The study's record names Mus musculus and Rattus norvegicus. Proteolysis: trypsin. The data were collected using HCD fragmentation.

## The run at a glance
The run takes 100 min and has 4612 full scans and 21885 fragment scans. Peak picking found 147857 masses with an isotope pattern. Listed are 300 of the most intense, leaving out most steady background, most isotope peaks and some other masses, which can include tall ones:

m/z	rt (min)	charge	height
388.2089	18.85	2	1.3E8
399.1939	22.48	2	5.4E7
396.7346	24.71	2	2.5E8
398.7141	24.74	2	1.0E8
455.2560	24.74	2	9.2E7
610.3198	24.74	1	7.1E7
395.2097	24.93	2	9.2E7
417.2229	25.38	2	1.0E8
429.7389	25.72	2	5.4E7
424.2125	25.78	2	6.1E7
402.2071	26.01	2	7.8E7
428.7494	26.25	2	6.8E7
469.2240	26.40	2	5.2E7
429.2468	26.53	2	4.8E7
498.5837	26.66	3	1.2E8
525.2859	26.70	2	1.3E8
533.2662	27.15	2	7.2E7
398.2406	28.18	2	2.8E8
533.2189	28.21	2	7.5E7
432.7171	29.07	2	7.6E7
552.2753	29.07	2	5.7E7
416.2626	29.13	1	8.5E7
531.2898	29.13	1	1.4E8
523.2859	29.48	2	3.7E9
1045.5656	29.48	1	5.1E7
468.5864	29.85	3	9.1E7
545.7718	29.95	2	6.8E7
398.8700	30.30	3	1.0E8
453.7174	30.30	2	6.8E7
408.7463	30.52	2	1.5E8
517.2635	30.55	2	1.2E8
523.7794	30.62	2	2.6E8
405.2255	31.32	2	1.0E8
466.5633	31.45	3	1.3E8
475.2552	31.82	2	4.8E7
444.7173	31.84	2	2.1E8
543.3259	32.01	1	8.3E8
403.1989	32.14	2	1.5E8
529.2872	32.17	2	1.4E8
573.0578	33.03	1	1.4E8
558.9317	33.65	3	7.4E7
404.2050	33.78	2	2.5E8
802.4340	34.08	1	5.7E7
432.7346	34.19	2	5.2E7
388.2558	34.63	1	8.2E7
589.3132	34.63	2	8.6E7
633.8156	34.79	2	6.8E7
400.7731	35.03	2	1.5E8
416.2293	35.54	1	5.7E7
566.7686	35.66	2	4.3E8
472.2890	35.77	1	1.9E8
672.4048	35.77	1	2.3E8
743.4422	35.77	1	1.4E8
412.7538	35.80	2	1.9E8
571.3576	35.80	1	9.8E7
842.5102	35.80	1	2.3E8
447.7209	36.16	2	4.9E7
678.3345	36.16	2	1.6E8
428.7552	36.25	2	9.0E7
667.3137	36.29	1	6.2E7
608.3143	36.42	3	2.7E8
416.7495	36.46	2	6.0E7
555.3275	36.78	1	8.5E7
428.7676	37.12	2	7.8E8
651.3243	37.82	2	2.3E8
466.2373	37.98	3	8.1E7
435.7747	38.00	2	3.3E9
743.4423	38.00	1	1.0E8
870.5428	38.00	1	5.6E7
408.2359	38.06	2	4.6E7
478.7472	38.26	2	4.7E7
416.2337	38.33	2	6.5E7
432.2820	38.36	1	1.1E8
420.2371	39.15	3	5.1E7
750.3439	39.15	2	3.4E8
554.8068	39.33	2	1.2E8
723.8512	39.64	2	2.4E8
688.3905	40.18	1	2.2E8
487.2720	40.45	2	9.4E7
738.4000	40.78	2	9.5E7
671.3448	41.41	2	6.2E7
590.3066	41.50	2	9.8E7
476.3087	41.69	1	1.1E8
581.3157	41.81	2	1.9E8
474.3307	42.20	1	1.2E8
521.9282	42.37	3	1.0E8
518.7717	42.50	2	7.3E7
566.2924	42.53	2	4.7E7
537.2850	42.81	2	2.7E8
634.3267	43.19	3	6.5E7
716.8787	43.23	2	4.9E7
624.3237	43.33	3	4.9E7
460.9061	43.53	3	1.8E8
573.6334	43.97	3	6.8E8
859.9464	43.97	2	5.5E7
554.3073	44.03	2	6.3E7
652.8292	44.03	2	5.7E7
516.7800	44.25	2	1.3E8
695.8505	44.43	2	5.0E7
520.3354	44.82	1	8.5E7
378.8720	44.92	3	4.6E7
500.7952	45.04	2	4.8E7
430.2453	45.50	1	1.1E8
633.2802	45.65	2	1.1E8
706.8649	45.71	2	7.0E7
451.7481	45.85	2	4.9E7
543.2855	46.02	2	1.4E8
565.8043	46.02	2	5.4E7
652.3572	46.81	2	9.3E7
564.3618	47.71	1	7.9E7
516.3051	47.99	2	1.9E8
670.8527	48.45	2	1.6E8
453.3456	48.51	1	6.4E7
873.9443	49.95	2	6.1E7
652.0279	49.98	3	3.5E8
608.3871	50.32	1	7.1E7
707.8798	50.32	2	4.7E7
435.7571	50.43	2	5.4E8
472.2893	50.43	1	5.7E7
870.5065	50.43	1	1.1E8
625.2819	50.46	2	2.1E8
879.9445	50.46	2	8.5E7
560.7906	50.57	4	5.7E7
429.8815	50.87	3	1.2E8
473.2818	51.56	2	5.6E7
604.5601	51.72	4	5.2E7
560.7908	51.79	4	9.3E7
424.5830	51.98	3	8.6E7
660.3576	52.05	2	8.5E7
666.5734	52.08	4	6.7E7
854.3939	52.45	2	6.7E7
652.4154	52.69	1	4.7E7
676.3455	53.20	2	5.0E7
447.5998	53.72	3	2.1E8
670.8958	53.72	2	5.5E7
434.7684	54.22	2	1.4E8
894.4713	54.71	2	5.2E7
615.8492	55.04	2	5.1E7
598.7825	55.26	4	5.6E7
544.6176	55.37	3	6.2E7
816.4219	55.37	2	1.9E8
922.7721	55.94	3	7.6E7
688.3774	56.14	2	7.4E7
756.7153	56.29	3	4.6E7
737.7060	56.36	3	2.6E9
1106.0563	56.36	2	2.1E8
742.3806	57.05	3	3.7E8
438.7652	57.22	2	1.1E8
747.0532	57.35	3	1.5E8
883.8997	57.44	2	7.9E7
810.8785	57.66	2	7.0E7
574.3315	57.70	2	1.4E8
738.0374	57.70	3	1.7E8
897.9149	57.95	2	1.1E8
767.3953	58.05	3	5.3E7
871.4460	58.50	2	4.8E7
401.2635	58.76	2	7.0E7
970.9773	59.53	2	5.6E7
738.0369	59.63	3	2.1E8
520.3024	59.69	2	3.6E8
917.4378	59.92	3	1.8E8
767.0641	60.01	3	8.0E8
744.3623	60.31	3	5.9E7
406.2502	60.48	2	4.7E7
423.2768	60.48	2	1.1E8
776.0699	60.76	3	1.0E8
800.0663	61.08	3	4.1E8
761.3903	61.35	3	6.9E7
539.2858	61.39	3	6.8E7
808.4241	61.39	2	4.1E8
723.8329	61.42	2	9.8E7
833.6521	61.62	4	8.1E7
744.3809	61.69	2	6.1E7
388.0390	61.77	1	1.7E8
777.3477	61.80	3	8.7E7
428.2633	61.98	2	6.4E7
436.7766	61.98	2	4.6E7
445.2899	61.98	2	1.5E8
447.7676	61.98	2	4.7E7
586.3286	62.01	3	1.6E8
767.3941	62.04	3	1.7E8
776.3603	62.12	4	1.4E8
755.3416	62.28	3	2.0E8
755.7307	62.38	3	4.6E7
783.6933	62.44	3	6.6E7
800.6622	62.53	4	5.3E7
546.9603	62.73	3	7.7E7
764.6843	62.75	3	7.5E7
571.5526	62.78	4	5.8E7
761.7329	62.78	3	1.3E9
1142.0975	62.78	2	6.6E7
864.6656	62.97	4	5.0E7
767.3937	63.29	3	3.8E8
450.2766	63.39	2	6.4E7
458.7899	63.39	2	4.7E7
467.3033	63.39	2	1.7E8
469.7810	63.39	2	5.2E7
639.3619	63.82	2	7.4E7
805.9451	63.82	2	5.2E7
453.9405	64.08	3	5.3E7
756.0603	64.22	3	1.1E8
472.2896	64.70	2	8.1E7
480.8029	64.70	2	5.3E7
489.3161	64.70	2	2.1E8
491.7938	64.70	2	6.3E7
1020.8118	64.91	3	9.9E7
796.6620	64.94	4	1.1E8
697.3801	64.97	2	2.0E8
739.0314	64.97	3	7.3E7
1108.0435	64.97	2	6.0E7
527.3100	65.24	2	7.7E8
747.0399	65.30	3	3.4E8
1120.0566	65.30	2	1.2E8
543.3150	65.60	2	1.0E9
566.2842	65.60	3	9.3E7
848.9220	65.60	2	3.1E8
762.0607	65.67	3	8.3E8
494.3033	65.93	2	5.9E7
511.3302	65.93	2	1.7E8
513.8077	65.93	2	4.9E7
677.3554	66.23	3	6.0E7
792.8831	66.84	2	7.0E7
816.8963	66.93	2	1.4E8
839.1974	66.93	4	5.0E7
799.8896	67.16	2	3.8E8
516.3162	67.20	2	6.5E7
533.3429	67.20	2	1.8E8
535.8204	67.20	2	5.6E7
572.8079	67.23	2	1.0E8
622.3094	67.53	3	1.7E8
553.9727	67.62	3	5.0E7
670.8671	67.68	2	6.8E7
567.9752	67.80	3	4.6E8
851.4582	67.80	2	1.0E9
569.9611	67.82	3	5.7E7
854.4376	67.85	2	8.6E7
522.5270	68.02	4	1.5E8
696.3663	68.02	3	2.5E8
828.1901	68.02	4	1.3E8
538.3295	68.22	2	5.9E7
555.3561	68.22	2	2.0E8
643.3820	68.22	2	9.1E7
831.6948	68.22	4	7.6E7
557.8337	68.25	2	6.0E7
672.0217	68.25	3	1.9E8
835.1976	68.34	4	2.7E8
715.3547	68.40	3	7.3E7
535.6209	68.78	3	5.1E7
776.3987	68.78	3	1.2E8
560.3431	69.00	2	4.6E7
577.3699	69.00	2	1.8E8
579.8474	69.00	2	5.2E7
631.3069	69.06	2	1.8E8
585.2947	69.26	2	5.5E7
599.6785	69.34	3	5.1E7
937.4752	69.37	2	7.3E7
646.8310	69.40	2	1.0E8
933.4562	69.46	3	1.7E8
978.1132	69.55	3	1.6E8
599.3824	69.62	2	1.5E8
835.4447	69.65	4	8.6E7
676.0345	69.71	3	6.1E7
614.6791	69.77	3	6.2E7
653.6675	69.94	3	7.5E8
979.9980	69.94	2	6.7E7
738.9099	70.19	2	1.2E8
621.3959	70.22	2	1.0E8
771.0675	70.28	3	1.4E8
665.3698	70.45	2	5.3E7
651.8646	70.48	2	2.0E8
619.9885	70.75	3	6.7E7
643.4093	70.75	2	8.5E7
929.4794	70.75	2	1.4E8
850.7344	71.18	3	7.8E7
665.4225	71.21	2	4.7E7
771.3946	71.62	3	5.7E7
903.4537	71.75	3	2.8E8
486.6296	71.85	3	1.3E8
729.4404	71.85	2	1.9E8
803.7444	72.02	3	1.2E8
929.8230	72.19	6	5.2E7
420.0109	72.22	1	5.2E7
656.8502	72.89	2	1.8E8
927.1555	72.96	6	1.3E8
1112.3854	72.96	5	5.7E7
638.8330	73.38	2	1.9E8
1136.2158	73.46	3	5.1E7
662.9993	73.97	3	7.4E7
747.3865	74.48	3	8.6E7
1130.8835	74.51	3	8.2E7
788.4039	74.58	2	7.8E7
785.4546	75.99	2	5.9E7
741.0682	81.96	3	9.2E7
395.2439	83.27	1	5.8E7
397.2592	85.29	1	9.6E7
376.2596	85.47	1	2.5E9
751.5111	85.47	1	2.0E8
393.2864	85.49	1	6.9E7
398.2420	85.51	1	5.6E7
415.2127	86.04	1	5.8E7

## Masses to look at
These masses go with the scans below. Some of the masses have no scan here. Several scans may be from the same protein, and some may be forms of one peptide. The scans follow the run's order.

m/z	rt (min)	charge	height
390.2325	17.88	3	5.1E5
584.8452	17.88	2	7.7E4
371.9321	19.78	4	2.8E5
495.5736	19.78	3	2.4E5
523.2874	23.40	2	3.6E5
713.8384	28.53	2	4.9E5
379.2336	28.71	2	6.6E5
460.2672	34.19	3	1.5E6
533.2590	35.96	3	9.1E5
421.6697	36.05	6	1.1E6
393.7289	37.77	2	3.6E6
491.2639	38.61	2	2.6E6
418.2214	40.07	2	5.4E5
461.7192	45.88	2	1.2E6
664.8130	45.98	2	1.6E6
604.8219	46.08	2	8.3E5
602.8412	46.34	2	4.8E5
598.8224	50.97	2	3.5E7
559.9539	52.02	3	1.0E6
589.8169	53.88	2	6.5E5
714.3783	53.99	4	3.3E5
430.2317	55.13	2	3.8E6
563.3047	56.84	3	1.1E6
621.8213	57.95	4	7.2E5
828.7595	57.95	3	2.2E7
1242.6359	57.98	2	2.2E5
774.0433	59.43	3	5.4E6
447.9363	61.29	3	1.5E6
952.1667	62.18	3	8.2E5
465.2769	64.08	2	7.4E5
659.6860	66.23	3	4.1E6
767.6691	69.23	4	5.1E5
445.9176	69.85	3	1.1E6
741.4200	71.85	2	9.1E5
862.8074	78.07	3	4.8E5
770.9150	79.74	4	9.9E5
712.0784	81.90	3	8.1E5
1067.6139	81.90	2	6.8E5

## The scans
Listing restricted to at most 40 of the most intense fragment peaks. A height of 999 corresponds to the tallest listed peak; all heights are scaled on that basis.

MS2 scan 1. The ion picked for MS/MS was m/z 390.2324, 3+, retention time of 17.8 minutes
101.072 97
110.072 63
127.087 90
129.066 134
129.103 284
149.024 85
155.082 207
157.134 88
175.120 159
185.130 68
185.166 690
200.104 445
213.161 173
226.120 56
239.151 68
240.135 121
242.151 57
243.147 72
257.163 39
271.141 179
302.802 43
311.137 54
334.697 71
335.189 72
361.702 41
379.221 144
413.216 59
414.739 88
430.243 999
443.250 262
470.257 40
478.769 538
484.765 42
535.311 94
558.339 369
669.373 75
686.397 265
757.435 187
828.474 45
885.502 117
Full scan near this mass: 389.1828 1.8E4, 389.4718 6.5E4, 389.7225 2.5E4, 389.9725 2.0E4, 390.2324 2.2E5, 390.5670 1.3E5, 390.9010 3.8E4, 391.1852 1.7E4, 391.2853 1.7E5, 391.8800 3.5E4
Candidate: VLAGAAQKPASR [0.99]
Peak assignments: y1 = 175.12 | y4 = 430.24 | y5 = 558.34 | y6 = 686.40 | y7 = 757.44 | y7^2+ = 379.22 | y8 = 828.47 | y8^2+ = 414.74 | y9 = 885.50 | y9^2+ = 443.25 | y10^2+ = 478.77 | y11^2+ = 535.31 | b2 = 213.16 | y4-17 = 413.22 | y6-17 = 669.37 | y6-18^2+ = 334.70 | y6-17^2+ = 335.19 | y10-17^2+ = 470.26 | a2 = 185.17 | internal AG = 129.07 | internal LA-28 = 157.13 | internal LA = 185.13 | internal AQ = 200.10 | internal LAG = 242.15 | internal QK = 257.16 | internal AAQ = 271.14 | imm(Q) = 101.07

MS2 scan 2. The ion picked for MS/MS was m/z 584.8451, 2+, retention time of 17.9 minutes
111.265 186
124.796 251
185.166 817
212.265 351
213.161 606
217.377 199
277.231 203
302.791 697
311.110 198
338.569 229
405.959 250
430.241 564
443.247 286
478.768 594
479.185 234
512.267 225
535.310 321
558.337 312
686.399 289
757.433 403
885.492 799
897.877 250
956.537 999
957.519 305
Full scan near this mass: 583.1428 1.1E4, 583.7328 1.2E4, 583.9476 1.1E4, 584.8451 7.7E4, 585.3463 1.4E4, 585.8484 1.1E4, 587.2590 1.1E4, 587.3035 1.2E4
Same neutral mass as scan 1, at another charge and at about the same time. The peaks in common include that scan's y4, y5, y6, y7, y9, y9^2+, y10^2+ and y11^2+.
Candidate: VLAGAAQKPASR [0.99]
Peak assignments: y4 = 430.24 | y5 = 558.34 | y6 = 686.40 | y7 = 757.43 | y9 = 885.49 | y9^2+ = 443.25 | y10 = 956.54 | y10^2+ = 478.77 | y11^2+ = 535.31 | b2 = 213.16 | a2 = 185.17

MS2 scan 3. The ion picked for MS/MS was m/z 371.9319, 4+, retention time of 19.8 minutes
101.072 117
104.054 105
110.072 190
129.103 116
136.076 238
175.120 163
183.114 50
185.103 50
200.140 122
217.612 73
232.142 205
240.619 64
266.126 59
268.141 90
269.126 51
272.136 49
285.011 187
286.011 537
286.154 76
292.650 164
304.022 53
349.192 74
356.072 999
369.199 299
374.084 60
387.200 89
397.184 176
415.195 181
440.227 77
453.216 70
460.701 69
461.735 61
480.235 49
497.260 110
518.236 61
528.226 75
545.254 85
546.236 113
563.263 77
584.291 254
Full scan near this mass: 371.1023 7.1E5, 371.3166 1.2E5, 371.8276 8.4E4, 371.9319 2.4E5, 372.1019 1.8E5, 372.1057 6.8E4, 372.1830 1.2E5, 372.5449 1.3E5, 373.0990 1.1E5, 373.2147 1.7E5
Candidate: EREMQNLSQHGR [0.99]
Peak assignments: y1 = 175.12 | y2 = 232.14 | y3 = 369.20 | y3^2+ = 185.10 | y4 = 497.26 | y5 = 584.29 | y5^2+ = 292.65 | y6^2+ = 349.19 | b2 = 286.15 | b3 = 415.20 | b4 = 546.24 | y4-17 = 480.24 | y4-17^2+ = 240.62 | y8-17^2+ = 461.74 | b2-18 = 268.14 | b2-17 = 269.13 | b3-18 = 397.18 | b4-18 = 528.23 | a3 = 387.20 | internal QH = 266.13 | internal REMQ = 545.25 | imm(Q) = 101.07 | imm(M) = 104.05 | imm(H) = 110.07

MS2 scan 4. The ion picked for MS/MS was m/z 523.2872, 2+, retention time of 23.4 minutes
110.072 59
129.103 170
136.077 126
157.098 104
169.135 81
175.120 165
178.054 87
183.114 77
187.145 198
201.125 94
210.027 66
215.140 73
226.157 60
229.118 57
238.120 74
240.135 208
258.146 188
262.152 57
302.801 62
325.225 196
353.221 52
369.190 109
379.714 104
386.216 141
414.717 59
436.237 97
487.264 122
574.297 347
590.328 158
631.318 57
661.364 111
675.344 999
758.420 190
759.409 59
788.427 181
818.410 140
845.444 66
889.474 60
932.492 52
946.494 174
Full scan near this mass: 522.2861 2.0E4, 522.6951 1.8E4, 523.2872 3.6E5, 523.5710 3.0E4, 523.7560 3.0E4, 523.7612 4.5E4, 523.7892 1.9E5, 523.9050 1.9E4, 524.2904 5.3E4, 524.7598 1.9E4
Candidate: VGTITSTPNR [0.99]
Peak assignments: y1 = 175.12 | y3 = 386.22 | y4 = 487.26 | y5 = 574.30 | y6 = 675.34 | y7 = 788.43 | y8 = 889.47 | y9 = 946.49 | b2 = 157.10 | b3 = 258.15 | y3-17 = 369.19 | y8-18^2+ = 436.24 | b3-18 = 240.14 | b4-18 = 353.22 | a2 = 129.10 | internal TI-28 = 187.15 | internal TI = 215.14

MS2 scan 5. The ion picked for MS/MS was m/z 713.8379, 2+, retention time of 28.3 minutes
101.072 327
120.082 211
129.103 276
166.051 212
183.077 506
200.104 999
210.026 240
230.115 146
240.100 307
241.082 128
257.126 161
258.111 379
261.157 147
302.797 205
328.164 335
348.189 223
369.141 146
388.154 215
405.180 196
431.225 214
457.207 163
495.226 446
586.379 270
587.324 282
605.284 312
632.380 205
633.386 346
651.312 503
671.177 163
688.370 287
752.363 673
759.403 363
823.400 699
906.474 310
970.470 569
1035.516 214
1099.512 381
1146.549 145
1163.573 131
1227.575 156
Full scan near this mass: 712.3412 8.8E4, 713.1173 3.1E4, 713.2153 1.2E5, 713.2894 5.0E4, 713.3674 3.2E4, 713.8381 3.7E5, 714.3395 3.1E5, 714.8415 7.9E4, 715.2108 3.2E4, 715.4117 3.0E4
Candidate: AQQEFATGVM[+15.9949]SNK [0.99]
Peak assignments: y2 = 261.16 | y3 = 348.19 | y4 = 495.23 | y6 = 651.31 | y7 = 752.36 | y8 = 823.40 | y9 = 970.47 | y10 = 1099.51 | y11 = 1227.58 | b2 = 200.10 | b3 = 328.16 | b4 = 457.21 | y1-18 = 129.10 | y4-64 = 431.23 | y7-64 = 688.37 | y8-64 = 759.40 | y9-64 = 906.47 | y10-64 = 1035.52 | y11-64 = 1163.57 | y11-18^2+ = 605.28 | b2-17 = 183.08 | internal ATG = 230.12 | internal QE-18 = 240.10 | internal QQ = 257.13 | internal QE = 258.11 | internal QEF = 405.18 | imm(Q) = 101.07 | imm(F) = 120.08

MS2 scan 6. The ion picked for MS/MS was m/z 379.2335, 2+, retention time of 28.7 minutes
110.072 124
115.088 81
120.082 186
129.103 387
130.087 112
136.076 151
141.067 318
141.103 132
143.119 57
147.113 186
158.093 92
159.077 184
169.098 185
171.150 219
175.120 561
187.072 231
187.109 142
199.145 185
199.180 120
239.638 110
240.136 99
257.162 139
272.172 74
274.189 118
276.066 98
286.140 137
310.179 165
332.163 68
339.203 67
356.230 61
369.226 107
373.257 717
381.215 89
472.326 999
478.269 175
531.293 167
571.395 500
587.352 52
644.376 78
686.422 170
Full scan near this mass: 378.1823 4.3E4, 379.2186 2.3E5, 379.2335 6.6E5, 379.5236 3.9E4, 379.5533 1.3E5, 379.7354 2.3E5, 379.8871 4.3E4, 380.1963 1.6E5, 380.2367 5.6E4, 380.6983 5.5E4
Candidate: ADVVVVR [0.99]
Peak assignments: y1 = 175.12 | y2 = 274.19 | y3 = 373.26 | y4 = 472.33 | y5 = 571.40 | y6 = 686.42 | b2 = 187.07 | b3 = 286.14 | y1-17 = 158.09 | y2-17 = 257.16 | y3-17 = 356.23 | a2 = 159.08 | internal VV-28 = 171.15 | internal VV = 199.15

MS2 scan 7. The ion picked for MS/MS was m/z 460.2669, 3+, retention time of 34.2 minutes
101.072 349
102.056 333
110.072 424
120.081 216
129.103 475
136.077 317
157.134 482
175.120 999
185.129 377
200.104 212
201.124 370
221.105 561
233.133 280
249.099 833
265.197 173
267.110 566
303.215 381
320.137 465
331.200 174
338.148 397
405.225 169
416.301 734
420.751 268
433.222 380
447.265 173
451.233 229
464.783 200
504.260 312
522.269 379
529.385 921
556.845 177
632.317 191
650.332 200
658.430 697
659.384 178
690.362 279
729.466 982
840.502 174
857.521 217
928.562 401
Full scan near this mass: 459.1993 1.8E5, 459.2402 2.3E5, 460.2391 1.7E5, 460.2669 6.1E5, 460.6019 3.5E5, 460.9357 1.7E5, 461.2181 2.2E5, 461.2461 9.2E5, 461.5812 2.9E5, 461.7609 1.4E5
Candidate: EHALAQAELLKR [0.99]
Peak assignments: y1 = 175.12 | y2 = 303.22 | y3 = 416.30 | y4 = 529.39 | y4^2+ = 265.20 | y5 = 658.43 | y6 = 729.47 | y7 = 857.52 | y8 = 928.56 | y8^2+ = 464.78 | y10^2+ = 556.85 | b2 = 267.11 | b3 = 338.15 | b4 = 451.23 | b5 = 522.27 | b6 = 650.33 | y7-17 = 840.50 | y7-17^2+ = 420.75 | b2-18 = 249.10 | b3-18 = 320.14 | b4-18 = 433.22 | b5-18 = 504.26 | b6-18 = 632.32 | a1 = 102.06 | internal AL-28 = 157.13 | internal AL = 185.13 | internal AQ = 200.10 | imm(Q) = 101.07 | imm(H) = 110.07

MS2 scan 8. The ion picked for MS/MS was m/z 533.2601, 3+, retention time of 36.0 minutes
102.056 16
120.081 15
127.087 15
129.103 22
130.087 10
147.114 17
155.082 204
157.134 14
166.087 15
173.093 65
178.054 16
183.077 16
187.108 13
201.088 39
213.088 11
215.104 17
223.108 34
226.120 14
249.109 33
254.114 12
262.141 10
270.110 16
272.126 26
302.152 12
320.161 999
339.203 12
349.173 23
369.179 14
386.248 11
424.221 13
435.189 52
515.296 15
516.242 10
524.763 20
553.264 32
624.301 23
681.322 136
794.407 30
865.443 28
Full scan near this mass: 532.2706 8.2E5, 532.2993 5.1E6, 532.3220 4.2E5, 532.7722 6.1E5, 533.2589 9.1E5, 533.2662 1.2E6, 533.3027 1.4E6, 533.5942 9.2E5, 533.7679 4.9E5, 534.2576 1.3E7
Candidate: AEDTSEKLEFTAEK [0.60]
Peak assignments: y1 = 147.11 | b2 = 201.09 | y1-18 = 129.10 | y1-17 = 130.09 | b2-18 = 183.08 | a2 = 173.09 | imm(E) = 102.06 | imm(F) = 120.08
Likely interfering peptide: EAALGAGFSDK (2+, m/z 533.27): y2 = 262.14 | b3 = 272.13 | y3 = 349.17 | y5 = 553.26 | y6 = 624.30 | y7 = 681.32 | y8 = 794.41 | y9 = 865.44

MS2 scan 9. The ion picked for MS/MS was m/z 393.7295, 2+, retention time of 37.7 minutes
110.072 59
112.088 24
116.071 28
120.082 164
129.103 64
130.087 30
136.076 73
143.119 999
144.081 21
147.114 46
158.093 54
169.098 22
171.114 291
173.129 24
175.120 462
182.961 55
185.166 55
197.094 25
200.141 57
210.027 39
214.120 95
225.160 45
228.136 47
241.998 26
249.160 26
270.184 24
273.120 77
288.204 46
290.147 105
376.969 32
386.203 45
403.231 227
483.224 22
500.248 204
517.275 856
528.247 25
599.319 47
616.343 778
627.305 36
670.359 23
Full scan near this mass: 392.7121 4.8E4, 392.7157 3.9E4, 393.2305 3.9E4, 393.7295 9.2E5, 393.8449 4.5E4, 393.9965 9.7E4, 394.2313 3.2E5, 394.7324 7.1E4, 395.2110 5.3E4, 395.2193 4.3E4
Candidate: GLVNLDR [0.85]
Peak assignments: y1 = 175.12 | y2 = 290.15 | y3 = 403.23 | y4 = 517.28 | y5 = 616.34 | b2 = 171.11 | b3 = 270.18 | y1-17 = 158.09 | y2-17 = 273.12 | y3-17 = 386.20 | y4-17 = 500.25 | y5-17 = 599.32 | a2 = 143.12 | internal NL-28 = 200.14 | internal VN = 214.12 | internal NL = 228.14 | imm(R-17) = 112.09

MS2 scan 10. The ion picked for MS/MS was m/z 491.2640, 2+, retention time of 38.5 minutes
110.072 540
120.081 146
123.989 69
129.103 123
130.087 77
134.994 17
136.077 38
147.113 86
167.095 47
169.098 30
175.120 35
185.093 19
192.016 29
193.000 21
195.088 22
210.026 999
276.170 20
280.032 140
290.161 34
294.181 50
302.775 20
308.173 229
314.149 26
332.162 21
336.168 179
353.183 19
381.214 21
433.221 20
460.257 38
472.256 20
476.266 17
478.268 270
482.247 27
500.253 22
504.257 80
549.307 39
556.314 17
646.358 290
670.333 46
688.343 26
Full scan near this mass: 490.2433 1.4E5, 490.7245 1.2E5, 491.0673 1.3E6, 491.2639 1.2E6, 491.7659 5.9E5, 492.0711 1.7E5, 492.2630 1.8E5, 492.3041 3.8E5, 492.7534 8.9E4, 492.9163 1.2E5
Candidate: [+27.9949]-IGHPAPSFK [0.80]
Peak assignments: y1 = 147.11 | y2 = 294.18 | y3 = 381.21 | y4 = 478.27 | y5 = 549.31 | y6 = 646.36 | b3 = 336.17 | b4 = 433.22 | b5 = 504.26 | b7 = 688.34 | y1-18 = 129.10 | y1-17 = 130.09 | y2-18 = 276.17 | y4-18 = 460.26 | b7-18 = 670.33 | a3 = 308.17 | a5 = 476.27 | internal GH-28 = 167.10 | internal PA = 169.10 | internal PS = 185.09 | internal GH = 195.09 | internal PSF-18 = 314.15 | internal PSF = 332.16 | internal PAPS = 353.18 | internal PAPSF = 500.25 | imm(H) = 110.07 | imm(F) = 120.08

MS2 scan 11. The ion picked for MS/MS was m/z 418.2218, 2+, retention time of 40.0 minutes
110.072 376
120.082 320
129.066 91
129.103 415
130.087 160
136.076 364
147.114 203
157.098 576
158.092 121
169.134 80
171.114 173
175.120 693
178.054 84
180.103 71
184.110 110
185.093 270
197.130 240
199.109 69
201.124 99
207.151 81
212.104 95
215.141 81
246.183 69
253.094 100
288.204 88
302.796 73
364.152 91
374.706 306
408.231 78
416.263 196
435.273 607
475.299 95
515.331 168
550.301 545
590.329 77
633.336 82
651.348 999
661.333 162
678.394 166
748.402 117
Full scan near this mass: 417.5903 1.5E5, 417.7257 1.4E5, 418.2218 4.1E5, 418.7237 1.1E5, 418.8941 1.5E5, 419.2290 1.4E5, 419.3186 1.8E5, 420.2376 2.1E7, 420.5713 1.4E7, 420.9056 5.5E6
Candidate: SPTDFIR [0.99]
Peak assignments: y1 = 175.12 | y2 = 288.20 | y3 = 435.27 | y4 = 550.30 | y5 = 651.35 | y6 = 748.40 | y6^2+ = 374.71 | b2 = 185.09 | y1-17 = 158.09 | y5-18 = 633.34 | a2 = 157.10 | internal PT-28 = 171.11 | internal PT = 199.11 | internal TDF = 364.15 | imm(F) = 120.08

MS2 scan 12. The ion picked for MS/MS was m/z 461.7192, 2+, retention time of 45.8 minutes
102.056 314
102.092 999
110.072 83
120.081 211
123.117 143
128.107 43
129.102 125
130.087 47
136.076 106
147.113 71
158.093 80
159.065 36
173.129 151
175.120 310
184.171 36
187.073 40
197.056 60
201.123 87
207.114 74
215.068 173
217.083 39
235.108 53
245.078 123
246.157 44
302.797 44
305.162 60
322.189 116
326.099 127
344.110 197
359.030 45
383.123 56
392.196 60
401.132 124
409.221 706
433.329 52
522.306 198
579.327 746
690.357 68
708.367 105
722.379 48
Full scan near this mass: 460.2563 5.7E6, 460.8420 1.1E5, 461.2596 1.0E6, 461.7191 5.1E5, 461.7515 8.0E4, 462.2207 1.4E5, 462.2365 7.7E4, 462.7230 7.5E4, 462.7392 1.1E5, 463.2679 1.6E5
Candidate: [+27.9949]-ADEGISFR [0.90]
Peak assignments: y1 = 175.12 | y2 = 322.19 | y3 = 409.22 | y4 = 522.31 | y5 = 579.33 | y6 = 708.37 | b2 = 215.07 | b3 = 344.11 | b4 = 401.13 | y1-17 = 158.09 | y2-17 = 305.16 | y3-17 = 392.20 | y6-18 = 690.36 | b2-18 = 197.06 | b3-18 = 326.10 | b4-18 = 383.12 | a2 = 187.07 | internal IS-28 = 173.13 | internal IS = 201.12 | internal SF-28 = 207.11 | internal DE-28 = 217.08 | internal SF = 235.11 | internal DE = 245.08 | imm(E) = 102.06 | imm(F) = 120.08

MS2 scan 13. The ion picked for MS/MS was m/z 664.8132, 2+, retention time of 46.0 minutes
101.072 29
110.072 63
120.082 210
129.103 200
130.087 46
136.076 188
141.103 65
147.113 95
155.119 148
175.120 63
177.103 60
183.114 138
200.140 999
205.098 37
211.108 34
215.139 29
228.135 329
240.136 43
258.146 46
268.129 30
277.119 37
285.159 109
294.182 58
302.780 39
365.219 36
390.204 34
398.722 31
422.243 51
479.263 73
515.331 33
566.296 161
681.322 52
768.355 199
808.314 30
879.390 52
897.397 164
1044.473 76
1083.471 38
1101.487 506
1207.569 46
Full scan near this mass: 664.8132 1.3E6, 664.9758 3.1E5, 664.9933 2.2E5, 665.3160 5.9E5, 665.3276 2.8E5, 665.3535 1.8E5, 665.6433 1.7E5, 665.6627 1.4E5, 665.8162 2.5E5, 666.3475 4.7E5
Candidate: NIGFESDSGGAFK [0.99]
Peak assignments: y1 = 147.11 | y2 = 294.18 | y3 = 365.22 | y4 = 422.24 | y5 = 479.26 | y6 = 566.30 | y7 = 681.32 | y8 = 768.36 | y9 = 897.40 | y10 = 1044.47 | y11 = 1101.49 | b2 = 228.14 | b3 = 285.16 | y1-18 = 129.10 | y1-17 = 130.09 | y9-18 = 879.39 | y11-18 = 1083.47 | b2-17 = 211.11 | b3-17 = 268.13 | a2 = 200.14 | internal GF-28 = 177.10 | internal GF = 205.10 | internal FE = 277.12 | imm(F) = 120.08

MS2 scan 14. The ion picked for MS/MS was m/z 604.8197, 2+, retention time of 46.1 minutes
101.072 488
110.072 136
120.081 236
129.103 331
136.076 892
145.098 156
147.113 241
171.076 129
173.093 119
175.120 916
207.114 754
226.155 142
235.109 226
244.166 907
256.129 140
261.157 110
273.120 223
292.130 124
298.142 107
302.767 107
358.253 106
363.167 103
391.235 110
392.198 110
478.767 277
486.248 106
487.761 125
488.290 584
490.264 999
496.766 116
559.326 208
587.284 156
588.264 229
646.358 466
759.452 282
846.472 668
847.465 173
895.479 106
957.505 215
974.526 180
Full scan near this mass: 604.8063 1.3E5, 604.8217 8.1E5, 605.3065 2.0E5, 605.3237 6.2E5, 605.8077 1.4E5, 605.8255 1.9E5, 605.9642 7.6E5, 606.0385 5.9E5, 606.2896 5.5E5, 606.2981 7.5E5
Candidate: AYQSLSAPFPK [0.99]
Peak assignments: y1 = 147.11 | y2 = 244.17 | y3 = 391.24 | y4 = 488.29 | y5 = 559.33 | y6 = 646.36 | y7 = 759.45 | y8 = 846.47 | y9 = 974.53 | b2 = 235.11 | b3 = 363.17 | y1-18 = 129.10 | y2-18 = 226.16 | y9-17 = 957.51 | y9-18^2+ = 478.77 | a2 = 207.11 | internal SAP = 256.13 | internal YQ = 292.13 | imm(Q) = 101.07 | imm(F) = 120.08 | imm(Y) = 136.08

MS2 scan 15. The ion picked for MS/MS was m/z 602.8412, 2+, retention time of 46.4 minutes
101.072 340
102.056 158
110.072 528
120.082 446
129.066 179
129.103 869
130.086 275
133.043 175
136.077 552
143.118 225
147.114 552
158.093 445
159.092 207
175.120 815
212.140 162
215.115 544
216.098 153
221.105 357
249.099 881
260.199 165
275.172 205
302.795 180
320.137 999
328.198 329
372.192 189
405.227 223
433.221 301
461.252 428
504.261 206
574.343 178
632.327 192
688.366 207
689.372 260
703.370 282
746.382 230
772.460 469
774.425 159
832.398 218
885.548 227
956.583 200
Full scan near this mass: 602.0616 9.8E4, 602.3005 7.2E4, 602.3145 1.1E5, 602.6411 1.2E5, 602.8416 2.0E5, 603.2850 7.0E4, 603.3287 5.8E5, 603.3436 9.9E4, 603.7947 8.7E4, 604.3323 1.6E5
Candidate: [-18.0106]-EHALAQAELLK [0.70]
Peak assignments: y1 = 147.11 | y2 = 260.20 | y7 = 772.46 | y8 = 885.55 | y9 = 956.58 | b2 = 249.10 | b3 = 320.14 | b4 = 433.22 | b5 = 504.26 | b6 = 632.33 | b8 = 832.40 | y1-18 = 129.10 | y1-17 = 130.09 | a2 = 221.11 | a4 = 405.23 | imm(Q) = 101.07 | imm(E) = 102.06 | imm(H) = 110.07

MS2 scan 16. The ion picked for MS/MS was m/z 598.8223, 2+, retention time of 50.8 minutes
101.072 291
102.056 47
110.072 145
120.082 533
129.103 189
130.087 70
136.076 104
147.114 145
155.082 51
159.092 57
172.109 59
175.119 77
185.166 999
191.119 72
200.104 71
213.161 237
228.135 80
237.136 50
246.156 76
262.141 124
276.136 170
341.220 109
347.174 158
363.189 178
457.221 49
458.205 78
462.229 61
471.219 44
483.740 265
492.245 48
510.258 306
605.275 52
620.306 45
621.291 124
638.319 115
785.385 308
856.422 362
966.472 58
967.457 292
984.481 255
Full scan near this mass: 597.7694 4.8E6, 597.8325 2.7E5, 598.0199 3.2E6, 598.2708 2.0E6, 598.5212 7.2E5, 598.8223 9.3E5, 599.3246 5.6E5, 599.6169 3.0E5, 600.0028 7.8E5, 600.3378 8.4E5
Candidate: LVQAFQFTDK [0.99]
Peak assignments: y1 = 147.11 | y2 = 262.14 | y3 = 363.19 | y4 = 510.26 | y5 = 638.32 | y6 = 785.39 | y7 = 856.42 | y8 = 984.48 | b2 = 213.16 | b3 = 341.22 | y1-18 = 129.10 | y1-17 = 130.09 | y4-18 = 492.25 | y5-18 = 620.31 | y5-17 = 621.29 | y8-18 = 966.47 | y8-17 = 967.46 | y8-18^2+ = 483.74 | a2 = 185.17 | internal QA-28 = 172.11 | internal QA = 200.10 | internal VQ = 228.14 | internal FQ = 276.14 | internal QAF = 347.17 | imm(Q) = 101.07 | imm(F) = 120.08

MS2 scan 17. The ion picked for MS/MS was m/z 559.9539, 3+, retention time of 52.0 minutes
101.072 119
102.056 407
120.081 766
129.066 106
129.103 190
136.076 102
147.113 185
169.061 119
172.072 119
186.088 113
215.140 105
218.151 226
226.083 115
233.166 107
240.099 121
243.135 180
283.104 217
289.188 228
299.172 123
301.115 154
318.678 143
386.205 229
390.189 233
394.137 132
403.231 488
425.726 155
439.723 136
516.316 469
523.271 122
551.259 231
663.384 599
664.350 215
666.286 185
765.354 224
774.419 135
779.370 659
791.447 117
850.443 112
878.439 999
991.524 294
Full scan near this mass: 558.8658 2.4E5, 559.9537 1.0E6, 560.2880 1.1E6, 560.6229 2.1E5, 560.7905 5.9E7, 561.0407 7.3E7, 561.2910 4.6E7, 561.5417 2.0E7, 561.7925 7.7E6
Candidate: no confident match

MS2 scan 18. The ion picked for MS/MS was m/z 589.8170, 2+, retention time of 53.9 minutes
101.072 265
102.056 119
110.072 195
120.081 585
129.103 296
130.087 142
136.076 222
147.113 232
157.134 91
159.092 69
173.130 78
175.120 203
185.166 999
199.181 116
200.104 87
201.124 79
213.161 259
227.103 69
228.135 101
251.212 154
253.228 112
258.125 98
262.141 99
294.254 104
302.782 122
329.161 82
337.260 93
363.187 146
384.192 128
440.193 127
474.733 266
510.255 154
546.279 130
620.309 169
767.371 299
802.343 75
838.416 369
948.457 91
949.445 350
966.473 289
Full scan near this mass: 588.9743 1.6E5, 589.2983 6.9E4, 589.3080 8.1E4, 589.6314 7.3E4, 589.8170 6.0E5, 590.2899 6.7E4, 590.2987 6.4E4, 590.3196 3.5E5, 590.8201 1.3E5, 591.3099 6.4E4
Candidate: not identified

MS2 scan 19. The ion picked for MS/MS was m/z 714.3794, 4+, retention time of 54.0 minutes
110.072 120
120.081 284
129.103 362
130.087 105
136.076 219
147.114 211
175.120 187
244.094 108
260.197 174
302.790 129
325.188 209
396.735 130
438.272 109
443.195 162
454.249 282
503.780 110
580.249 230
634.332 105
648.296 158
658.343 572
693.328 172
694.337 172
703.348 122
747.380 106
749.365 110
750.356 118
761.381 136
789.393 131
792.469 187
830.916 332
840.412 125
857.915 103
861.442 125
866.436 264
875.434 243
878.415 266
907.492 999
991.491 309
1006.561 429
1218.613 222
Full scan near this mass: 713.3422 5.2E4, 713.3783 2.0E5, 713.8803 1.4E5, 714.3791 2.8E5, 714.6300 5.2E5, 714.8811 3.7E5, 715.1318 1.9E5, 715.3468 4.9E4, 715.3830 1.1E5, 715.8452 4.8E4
Candidate: [+42.0106]-ASGNAHIGKPAPDFTATAVVDGAFKEIK [0.90]
Peak assignments: y1 = 147.11 | y2 = 260.20 | y7 = 792.47 | y7^2+ = 396.74 | y8 = 907.49 | y8^2+ = 454.25 | y9 = 1006.56 | y9^2+ = 503.78 | b6 = 580.25 | b7 = 693.33 | b8 = 750.36 | b14^2+ = 703.35 | b16^2+ = 789.39 | b18^2+ = 875.43 | y1-18 = 129.10 | y1-17 = 130.09 | b14-18^2+ = 694.34 | b17-18^2+ = 830.92 | b18-18^2+ = 866.44 | internal DGA = 244.09 | imm(H) = 110.07 | imm(F) = 120.08

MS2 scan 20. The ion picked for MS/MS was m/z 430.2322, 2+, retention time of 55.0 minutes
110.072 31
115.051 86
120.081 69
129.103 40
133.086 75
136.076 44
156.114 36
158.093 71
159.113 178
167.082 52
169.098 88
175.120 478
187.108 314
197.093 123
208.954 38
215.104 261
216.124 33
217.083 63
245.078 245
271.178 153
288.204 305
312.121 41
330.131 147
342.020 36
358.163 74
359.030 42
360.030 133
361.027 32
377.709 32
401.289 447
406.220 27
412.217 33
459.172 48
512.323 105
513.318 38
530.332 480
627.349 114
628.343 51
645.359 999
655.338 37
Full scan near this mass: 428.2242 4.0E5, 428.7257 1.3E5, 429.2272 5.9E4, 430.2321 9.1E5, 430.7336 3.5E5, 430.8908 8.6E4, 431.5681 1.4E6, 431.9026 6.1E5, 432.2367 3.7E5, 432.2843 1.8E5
Candidate: [+27.9949]-SVDEIIR [0.45]; else [+27.9949]-SVDEILR [0.45]
These differ only by I and L, which have the same mass.
Peak assignments under the best match: y1 = 175.12 | y2 = 288.20 | y3 = 401.29 | y4 = 530.33 | y5 = 645.36 | b2 = 215.10 | b3 = 330.13 | b4 = 459.17 | y1-17 = 158.09 | y2-17 = 271.18 | y4-18 = 512.32 | y5-18 = 627.35 | b2-18 = 197.09 | b3-18 = 312.12 | a2 = 187.11 | internal DE-28 = 217.08 | internal DE = 245.08 | internal DEI = 358.16

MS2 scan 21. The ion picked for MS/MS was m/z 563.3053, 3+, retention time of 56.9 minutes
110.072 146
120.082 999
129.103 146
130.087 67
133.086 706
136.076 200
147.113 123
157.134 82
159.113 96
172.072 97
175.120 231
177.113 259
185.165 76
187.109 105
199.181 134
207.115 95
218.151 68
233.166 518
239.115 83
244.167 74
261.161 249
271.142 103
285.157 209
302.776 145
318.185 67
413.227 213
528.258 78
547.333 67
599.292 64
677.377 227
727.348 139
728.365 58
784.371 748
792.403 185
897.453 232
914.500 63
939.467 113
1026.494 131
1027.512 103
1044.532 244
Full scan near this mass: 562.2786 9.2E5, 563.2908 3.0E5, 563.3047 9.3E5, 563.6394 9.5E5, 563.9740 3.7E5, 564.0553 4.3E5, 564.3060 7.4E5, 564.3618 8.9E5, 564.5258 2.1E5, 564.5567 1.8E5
Candidate: IFVNGIFIGGAADTHR [0.99]
Peak assignments: y1 = 175.12 | y3 = 413.23 | y3^2+ = 207.12 | y4 = 528.26 | y5 = 599.29 | y7 = 727.35 | y8 = 784.37 | y9 = 897.45 | y10 = 1044.53 | b2 = 261.16 | y10-17 = 1027.51 | a2 = 233.17 | internal NG = 172.07 | internal TH = 239.12 | internal VNG = 271.14 | internal NGI = 285.16 | internal GIF = 318.19 | imm(H) = 110.07 | imm(F) = 120.08

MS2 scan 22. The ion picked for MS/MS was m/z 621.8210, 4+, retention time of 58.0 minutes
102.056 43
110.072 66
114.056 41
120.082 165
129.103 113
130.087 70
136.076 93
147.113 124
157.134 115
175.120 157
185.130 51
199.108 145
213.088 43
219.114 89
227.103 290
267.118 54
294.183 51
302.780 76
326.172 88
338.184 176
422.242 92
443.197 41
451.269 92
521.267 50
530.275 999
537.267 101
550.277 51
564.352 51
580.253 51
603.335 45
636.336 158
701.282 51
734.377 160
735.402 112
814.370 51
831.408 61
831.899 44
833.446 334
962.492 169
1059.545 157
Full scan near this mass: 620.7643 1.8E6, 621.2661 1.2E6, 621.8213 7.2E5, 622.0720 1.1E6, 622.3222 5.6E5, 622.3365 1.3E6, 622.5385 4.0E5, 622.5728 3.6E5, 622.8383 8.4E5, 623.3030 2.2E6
Relative to scan 19, this peptide measures about 370.23 Da lighter. Shared peaks include scan 19's b6 and y1. Shifted by that mass: scan 19's y7 to 422.24 (y4 here), y8 to 537.27 (y5 here), y9 to 636.34 (y6 here).
Candidate: [+42.0106]-ASGNAHIGKPAPDFTATAVVDGAFK [0.90]
Peak assignments: y1 = 147.11 | y2 = 294.18 | y4 = 422.24 | y5 = 537.27 | y6 = 636.34 | y7 = 735.40 | b1 = 114.06 | b5 = 443.20 | b6 = 580.25 | y1-18 = 129.10 | y1-17 = 130.09 | b17-17^2+ = 831.41 | imm(H) = 110.07 | imm(F) = 120.08
Likely interfering peptide: LAPEVMEDLVK (2+, m/z 622.34): b2 = 185.13 | y5 = 603.34 | y6 = 734.38 | y7 = 833.45 | y8 = 962.49 | y9 = 1059.55

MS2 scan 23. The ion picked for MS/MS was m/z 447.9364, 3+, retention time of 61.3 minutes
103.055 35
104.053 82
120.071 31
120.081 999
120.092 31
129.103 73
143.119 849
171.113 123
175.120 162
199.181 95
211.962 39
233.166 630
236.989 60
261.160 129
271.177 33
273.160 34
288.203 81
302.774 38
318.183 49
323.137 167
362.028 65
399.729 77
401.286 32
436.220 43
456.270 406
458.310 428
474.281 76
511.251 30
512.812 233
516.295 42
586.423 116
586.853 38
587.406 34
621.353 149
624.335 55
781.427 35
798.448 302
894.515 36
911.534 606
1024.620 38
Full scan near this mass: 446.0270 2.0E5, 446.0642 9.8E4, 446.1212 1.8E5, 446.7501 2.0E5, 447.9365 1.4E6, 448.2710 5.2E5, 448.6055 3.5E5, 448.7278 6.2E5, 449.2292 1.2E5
Candidate: GLFIID[-18.0106]DKGILR [0.30]; else GLFLID[-18.0106]DKGILR [0.30]; else GLFIIDD[-18.0106]KGILR [0.30]
Peak assignments under the best match: y1 = 175.12 | y2 = 288.20 | y3 = 401.29 | y4 = 458.31 | y7 = 798.45 | y7^2+ = 399.73 | y8 = 911.53 | y8^2+ = 456.27 | y9 = 1024.62 | y9^2+ = 512.81 | b2 = 171.11 | b3 = 318.18 | y2-17 = 271.18 | y7-17 = 781.43 | y8-17 = 894.52 | a2 = 143.12 | internal LF-28 = 233.17 | internal LF = 261.16 | imm(F) = 120.08

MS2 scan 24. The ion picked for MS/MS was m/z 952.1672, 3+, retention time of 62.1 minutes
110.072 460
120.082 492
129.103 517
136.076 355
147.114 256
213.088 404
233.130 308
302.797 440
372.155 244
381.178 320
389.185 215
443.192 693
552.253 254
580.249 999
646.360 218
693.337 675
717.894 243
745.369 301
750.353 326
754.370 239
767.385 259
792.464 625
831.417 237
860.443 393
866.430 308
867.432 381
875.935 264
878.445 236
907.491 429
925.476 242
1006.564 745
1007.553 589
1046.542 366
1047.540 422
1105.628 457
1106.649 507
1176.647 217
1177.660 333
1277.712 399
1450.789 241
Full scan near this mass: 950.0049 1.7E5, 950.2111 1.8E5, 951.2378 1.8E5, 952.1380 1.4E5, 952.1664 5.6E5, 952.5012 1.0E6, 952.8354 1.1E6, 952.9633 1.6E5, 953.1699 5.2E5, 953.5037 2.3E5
The same neutral mass as scan 19, in a different charge state, but 8 min later. Recurring here: scan 19's b6, b7, b8, y1, y7, y8 and y9.
Candidate: [+42.0106]-ASGNAHIGKPAPDFTATAVVDGAFKEIK [0.99]
Peak assignments: y1 = 147.11 | y7 = 792.46 | y8 = 907.49 | y9 = 1006.56 | y10 = 1105.63 | y11 = 1176.65 | y12 = 1277.71 | b4 = 372.16 | b5 = 443.19 | b6 = 580.25 | b7 = 693.34 | b8 = 750.35 | b9 = 878.45 | b11 = 1046.54 | y1-18 = 129.10 | b9-18 = 860.44 | b15-17^2+ = 745.37 | b18-18^2+ = 866.43 | a6 = 552.25 | internal PD = 213.09 | internal PAPD = 381.18 | imm(H) = 110.07 | imm(F) = 120.08 | b11 isotope = 1047.54

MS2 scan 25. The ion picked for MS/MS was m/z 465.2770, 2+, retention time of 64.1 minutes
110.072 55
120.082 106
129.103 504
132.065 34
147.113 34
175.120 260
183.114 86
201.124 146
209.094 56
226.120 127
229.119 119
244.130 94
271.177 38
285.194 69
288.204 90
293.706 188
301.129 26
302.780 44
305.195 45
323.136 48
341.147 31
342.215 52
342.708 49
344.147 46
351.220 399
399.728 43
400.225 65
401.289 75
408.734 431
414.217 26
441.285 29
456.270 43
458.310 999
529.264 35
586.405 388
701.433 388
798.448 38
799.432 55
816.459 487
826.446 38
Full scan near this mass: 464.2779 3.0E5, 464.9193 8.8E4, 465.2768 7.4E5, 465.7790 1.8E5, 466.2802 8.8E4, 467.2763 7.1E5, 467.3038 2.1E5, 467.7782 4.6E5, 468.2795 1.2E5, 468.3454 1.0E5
Candidate: IDDKGILR [0.99]
Peak assignments: y1 = 175.12 | y2 = 288.20 | y3 = 401.29 | y4 = 458.31 | y5 = 586.41 | y5^2+ = 293.71 | y6 = 701.43 | y6^2+ = 351.22 | y7 = 816.46 | y7^2+ = 408.73 | b2 = 229.12 | b3 = 344.15 | b5 = 529.26 | y2-17 = 271.18 | y4-17 = 441.29 | y5-17^2+ = 285.19 | y6-18^2+ = 342.22 | y6-17^2+ = 342.71 | y7-18 = 798.45 | y7-17 = 799.43 | y7-18^2+ = 399.73 | y7-17^2+ = 400.23 | a2 = 201.12 | prec-18^2+ = 456.27 | internal DK = 244.13

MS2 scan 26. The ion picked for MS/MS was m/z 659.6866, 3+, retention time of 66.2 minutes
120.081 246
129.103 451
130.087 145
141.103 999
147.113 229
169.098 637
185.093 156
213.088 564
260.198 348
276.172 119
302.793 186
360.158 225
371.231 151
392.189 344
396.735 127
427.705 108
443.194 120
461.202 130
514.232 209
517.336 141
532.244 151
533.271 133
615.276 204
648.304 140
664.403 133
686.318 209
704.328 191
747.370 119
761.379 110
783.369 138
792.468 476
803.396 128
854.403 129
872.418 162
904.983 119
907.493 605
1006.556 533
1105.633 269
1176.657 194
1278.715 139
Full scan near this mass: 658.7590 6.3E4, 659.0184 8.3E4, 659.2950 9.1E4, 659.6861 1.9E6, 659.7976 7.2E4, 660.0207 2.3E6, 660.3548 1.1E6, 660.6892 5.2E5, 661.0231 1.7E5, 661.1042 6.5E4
Relative to scan 24, this peptide measures about 877.44 Da lighter. The peaks in common include that scan's y1, y7, y8, y9, y10 and y11. Moved by the same mass: that scan's b11 to 169.10 (b2 here).
Candidate: PAPDFTATAVVDGAFKEIK [0.99]
Peak assignments: y1 = 147.11 | y2 = 260.20 | y4 = 517.34 | y5 = 664.40 | y7 = 792.47 | y7^2+ = 396.74 | y8 = 907.49 | y9 = 1006.56 | y10 = 1105.63 | y11 = 1176.66 | y17^2+ = 904.98 | b2 = 169.10 | b9 = 872.42 | y1-18 = 129.10 | y1-17 = 130.09 | y3-18 = 371.23 | b8-18 = 783.37 | b9-18 = 854.40 | a2 = 141.10 | internal PD-28 = 185.09 | internal PD = 213.09 | internal FK = 276.17 | internal PDF = 360.16 | internal PDFT = 461.20 | internal PDFTA = 532.24 | imm(F) = 120.08

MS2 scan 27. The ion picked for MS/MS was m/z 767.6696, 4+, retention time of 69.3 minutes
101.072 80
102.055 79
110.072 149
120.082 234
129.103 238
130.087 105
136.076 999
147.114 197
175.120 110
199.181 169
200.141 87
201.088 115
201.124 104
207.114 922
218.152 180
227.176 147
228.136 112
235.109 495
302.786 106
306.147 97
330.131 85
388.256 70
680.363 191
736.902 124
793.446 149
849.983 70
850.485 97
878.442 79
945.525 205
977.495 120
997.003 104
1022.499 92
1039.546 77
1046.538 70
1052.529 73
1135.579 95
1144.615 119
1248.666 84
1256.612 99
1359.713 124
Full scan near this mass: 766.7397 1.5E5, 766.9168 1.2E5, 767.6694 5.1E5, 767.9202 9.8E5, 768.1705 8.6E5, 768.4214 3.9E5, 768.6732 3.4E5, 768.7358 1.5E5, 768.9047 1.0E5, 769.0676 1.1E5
Candidate: AYAEELASHGLNIILISQEEEKLQAVAK [0.90]
Peak assignments: y1 = 147.11 | y2 = 218.15 | y4 = 388.26 | y10 = 1144.62 | y12 = 1359.71 | y12^2+ = 680.36 | y13^2+ = 736.90 | y14^2+ = 793.45 | y15^2+ = 849.98 | b2 = 235.11 | b3 = 306.15 | b12 = 1256.61 | y1-18 = 129.10 | y1-17 = 130.09 | y2-18 = 200.14 | y2-17 = 201.12 | a2 = 207.11 | internal II-28 = 199.18 | internal AE = 201.09 | internal II = 227.18 | internal LN = 228.14 | internal AEE = 330.13 | imm(Q) = 101.07 | imm(E) = 102.06 | imm(H) = 110.07 | imm(Y) = 136.08 | y15^2+ isotope = 850.49

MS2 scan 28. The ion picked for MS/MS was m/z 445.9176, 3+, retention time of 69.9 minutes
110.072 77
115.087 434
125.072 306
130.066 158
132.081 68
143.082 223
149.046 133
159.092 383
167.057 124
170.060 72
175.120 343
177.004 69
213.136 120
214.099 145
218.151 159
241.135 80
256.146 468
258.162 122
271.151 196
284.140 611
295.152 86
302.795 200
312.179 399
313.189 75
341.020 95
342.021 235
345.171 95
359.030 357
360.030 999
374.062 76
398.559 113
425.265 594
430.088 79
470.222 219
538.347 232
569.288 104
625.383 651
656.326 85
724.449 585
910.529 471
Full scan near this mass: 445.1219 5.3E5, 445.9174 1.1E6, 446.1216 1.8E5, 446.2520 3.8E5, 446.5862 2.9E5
Candidate: AAPWWVSLLHR [0.99]
Peak assignments: y1 = 175.12 | y2 = 312.18 | y3 = 425.27 | y3^2+ = 213.14 | y4 = 538.35 | y5 = 625.38 | y5^2+ = 313.19 | y6 = 724.45 | y7 = 910.53 | y9^3+ = 398.56 | b2 = 143.08 | y2-17 = 295.15 | b2-18 = 125.07 | a2 = 115.09 | internal PW-28 = 256.15 | internal PW = 284.14 | internal PWW = 470.22 | internal PWWV = 569.29 | internal PWWVS = 656.33 | imm(H) = 110.07 | imm(W) = 159.09

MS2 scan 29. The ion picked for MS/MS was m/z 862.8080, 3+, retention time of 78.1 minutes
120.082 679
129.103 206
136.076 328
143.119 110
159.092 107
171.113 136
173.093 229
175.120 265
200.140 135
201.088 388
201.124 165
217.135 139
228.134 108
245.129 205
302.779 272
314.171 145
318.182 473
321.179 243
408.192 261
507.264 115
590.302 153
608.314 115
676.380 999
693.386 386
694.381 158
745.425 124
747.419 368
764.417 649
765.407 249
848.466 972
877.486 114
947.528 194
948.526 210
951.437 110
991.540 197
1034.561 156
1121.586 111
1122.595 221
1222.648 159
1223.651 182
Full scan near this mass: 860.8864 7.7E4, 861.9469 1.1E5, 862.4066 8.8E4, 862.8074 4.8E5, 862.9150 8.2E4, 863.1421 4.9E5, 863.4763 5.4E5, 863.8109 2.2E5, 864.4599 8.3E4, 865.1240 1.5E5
Candidate: GIFVQSLIPFYVTSSVTAPGSFLR [0.90]
Peak assignments: y1 = 175.12 | y6 = 676.38 | y7 = 747.42 | y8 = 848.47 | y9 = 947.53 | y10 = 1034.56 | y11 = 1121.59 | y12 = 1222.65 | b2 = 171.11 | b3 = 318.18 | b7 = 745.43 | a2 = 143.12 | internal TA = 173.09 | internal VQ-28 = 200.14 | internal SL = 201.12 | internal PF-28 = 217.14 | internal VQ = 228.13 | internal PF = 245.13 | internal PFY = 408.19 | internal PFYV = 507.26 | internal PFYVT = 608.31 | imm(F) = 120.08 | imm(Y) = 136.08 | y9 isotope = 948.53 | y12 isotope = 1223.65

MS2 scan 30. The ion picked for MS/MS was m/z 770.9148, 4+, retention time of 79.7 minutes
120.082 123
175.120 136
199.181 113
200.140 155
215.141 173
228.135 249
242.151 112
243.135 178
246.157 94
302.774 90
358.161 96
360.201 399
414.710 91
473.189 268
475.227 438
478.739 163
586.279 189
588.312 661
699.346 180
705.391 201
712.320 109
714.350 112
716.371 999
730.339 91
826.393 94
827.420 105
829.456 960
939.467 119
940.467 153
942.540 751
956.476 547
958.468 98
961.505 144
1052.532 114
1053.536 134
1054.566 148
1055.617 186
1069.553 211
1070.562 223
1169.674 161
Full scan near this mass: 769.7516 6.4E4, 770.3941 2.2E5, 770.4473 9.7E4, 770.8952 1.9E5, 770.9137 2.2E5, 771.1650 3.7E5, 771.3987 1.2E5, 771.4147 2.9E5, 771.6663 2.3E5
Candidate: no confident match

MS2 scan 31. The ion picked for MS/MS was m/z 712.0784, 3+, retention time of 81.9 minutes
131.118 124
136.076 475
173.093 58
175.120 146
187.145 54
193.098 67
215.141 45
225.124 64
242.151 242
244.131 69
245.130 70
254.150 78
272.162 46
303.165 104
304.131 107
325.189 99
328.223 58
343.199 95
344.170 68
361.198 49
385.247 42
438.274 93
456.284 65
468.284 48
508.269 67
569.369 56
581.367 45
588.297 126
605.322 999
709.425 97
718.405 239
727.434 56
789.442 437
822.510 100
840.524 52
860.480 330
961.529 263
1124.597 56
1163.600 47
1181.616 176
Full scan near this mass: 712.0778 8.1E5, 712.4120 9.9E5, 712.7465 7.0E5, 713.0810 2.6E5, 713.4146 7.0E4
Candidate: LQTLLGTLLGYTAAIPFWR [0.99]
Peak assignments: y1 = 175.12 | y2 = 361.20 | y3 = 508.27 | y4 = 605.32 | y4^2+ = 303.17 | y5 = 718.41 | y6 = 789.44 | y7 = 860.48 | y8 = 961.53 | y9 = 1124.60 | y10 = 1181.62 | b2 = 242.15 | b3 = 343.20 | b4 = 456.28 | b5 = 569.37 | b7 = 727.43 | b8 = 840.52 | y2-17 = 344.17 | y4-17 = 588.30 | y10-18 = 1163.60 | b2-17 = 225.12 | b3-18 = 325.19 | b4-18 = 438.27 | b7-18 = 709.43 | b8-18 = 822.51 | internal TA = 173.09 | internal TL-28 = 187.15 | internal TL = 215.14 | internal TAA = 244.13 | internal PF = 245.13 | internal LGT-18 = 254.15 | internal LGT = 272.16 | internal TLL = 328.22 | internal TLLG = 385.25 | imm(Y) = 136.08

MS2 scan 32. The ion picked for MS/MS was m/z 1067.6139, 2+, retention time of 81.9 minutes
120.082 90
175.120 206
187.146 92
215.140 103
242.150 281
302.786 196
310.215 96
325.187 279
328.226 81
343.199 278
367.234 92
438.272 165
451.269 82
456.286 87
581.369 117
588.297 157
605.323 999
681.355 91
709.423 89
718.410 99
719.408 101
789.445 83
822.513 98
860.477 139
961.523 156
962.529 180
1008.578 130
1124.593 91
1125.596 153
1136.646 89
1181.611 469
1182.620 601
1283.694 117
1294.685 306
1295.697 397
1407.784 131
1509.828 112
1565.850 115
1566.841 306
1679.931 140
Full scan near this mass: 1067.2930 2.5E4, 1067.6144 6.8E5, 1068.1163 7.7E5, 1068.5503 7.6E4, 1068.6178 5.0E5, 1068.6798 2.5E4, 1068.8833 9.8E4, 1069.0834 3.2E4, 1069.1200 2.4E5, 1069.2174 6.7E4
Same neutral mass as scan 31, in a different charge state and at about the same time. Shared peaks include that scan's y1, y4, y5, y6, y7, y8, y9 and y10.
Candidate: LQTLLGTLLGYTAAIPFWR [0.99]
Peak assignments: y1 = 175.12 | y4 = 605.32 | y5 = 718.41 | y6 = 789.45 | y7 = 860.48 | y8 = 961.52 | y9 = 1124.59 | y10 = 1181.61 | y11 = 1294.69 | y12 = 1407.78 | y14 = 1565.85 | b2 = 242.15 | b3 = 343.20 | b4 = 456.29 | y4-17 = 588.30 | b3-18 = 325.19 | b4-18 = 438.27 | b7-18 = 709.42 | b8-18 = 822.51 | internal TL-28 = 187.15 | internal TL = 215.14 | internal TLL-18 = 310.22 | internal TLL = 328.23 | imm(F) = 120.08 | y8 isotope = 962.53 | y10 isotope = 1182.62 | y11 isotope = 1295.70

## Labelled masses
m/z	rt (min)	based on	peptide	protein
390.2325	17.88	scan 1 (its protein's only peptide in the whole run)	VLAGAAQKPASR	Pdha1 (rests on one peptide)
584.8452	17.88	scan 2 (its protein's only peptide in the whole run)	VLAGAAQKPASR	Pdha1 (rests on one peptide)
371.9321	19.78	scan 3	EREMQNLSQHGR	Scamp1
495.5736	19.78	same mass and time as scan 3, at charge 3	EREMQNLSQHGR	Scamp1
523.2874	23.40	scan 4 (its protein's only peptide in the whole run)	VGTITSTPNR	Ppm1h (rests on one peptide)
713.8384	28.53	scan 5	AQQEFATGVM[+15.9949]SNK	Scamp1
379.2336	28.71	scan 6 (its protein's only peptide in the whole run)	ADVVVVR	Tmem200a (rests on one peptide)
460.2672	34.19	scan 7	EHALAQAELLKR	Scamp1
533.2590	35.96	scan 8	AEDTSEKLEFTAEK (uncertain)	Nup50, if the peptide is right
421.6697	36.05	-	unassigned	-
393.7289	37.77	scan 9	GLVNLDR	-
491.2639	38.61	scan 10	[+27.9949]-IGHPAPSFK (uncertain)	Prdx1, if the peptide is right
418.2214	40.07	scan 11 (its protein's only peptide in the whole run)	SPTDFIR	Mmd (rests on one peptide)
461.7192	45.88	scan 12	[+27.9949]-ADEGISFR	Prdx1
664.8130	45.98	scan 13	NIGFESDSGGAFK	Nup50
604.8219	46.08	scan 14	AYQSLSAPFPK	Vgf
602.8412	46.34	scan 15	[-18.0106]-EHALAQAELLK (uncertain)	Scamp1, if the peptide is right
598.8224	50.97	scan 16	LVQAFQFTDK	Prdx1
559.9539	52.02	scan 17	unassigned	-
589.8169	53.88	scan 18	unassigned	-
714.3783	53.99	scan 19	[+42.0106]-ASGNAHIGKPAPDFTATAVVDGAFKEIK	Peroxiredoxin-2 (A6IY45)
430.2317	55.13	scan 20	[+27.9949]-SVDEIIR (I or L uncertain)	Prdx1
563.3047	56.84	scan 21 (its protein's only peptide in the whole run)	IFVNGIFIGGAADTHR	Glrx2 (rests on one peptide)
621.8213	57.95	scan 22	[+42.0106]-ASGNAHIGKPAPDFTATAVVDGAFK	Peroxiredoxin-2 (A6IY45)
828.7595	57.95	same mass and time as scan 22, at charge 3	[+42.0106]-ASGNAHIGKPAPDFTATAVVDGAFK	Peroxiredoxin-2 (A6IY45)
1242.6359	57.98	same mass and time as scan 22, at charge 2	[+42.0106]-ASGNAHIGKPAPDFTATAVVDGAFK	Peroxiredoxin-2 (A6IY45)
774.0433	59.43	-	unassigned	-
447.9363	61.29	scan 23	GLFIID[-18.0106]DKGILR (site uncertain)	Prdx1
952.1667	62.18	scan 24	[+42.0106]-ASGNAHIGKPAPDFTATAVVDGAFKEIK	Peroxiredoxin-2 (A6IY45)
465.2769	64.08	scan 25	IDDKGILR	Prdx1
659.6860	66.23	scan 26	PAPDFTATAVVDGAFKEIK	Peroxiredoxin-2 (A6IY45)
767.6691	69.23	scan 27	AYAEELASHGLNIILISQEEEKLQAVAK	Hsdl1
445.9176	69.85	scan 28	AAPWWVSLLHR	Ttyh3
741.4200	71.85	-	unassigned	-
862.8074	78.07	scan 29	GIFVQSLIPFYVTSSVTAPGSFLR	Hsdl1
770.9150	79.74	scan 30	unassigned	-
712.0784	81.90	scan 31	LQTLLGTLLGYTAAIPFWR	Ttyh3
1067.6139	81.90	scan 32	LQTLLGTLLGYTAAIPFWR	Ttyh3

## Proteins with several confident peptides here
- Scans 3, 5 and 7: 3 peptides of Secretory carrier-associated membrane protein 1 (Scamp1, Q8K021, Mus musculus). These scans cover residues 79-90, 105-116 and 299-311 of its 338 residues. Scan 15 may belong here too.
- Scans 12, 16, 20, 23 and 25: 5 peptides of Peroxiredoxin-1 (Prdx1, Q63716, Rattus norvegicus). These scans cover residues 121-140 and 152-168 of its 199 residues. Scan 10 may belong here too.
- Scans 19, 22, 24 and 26: 3 peptides of Peroxiredoxin-2 (rCG_51106, A6IY45, Rattus norvegicus). These scans cover residues 2-29 of its 181 residues.
- Scans 27 and 29: 2 peptides of Inactive hydroxysteroid dehydrogenase-like protein 1 (Hsdl1, Q4V8B7, Rattus norvegicus). These scans cover residues 82-109 and 240-263 of its 330 residues.
- Scans 28, 31 and 32: 2 peptides of Protein tweety homolog (Ttyh3, D4A383, Rattus norvegicus). These scans cover residues 7-17 and 171-189 of its 524 residues.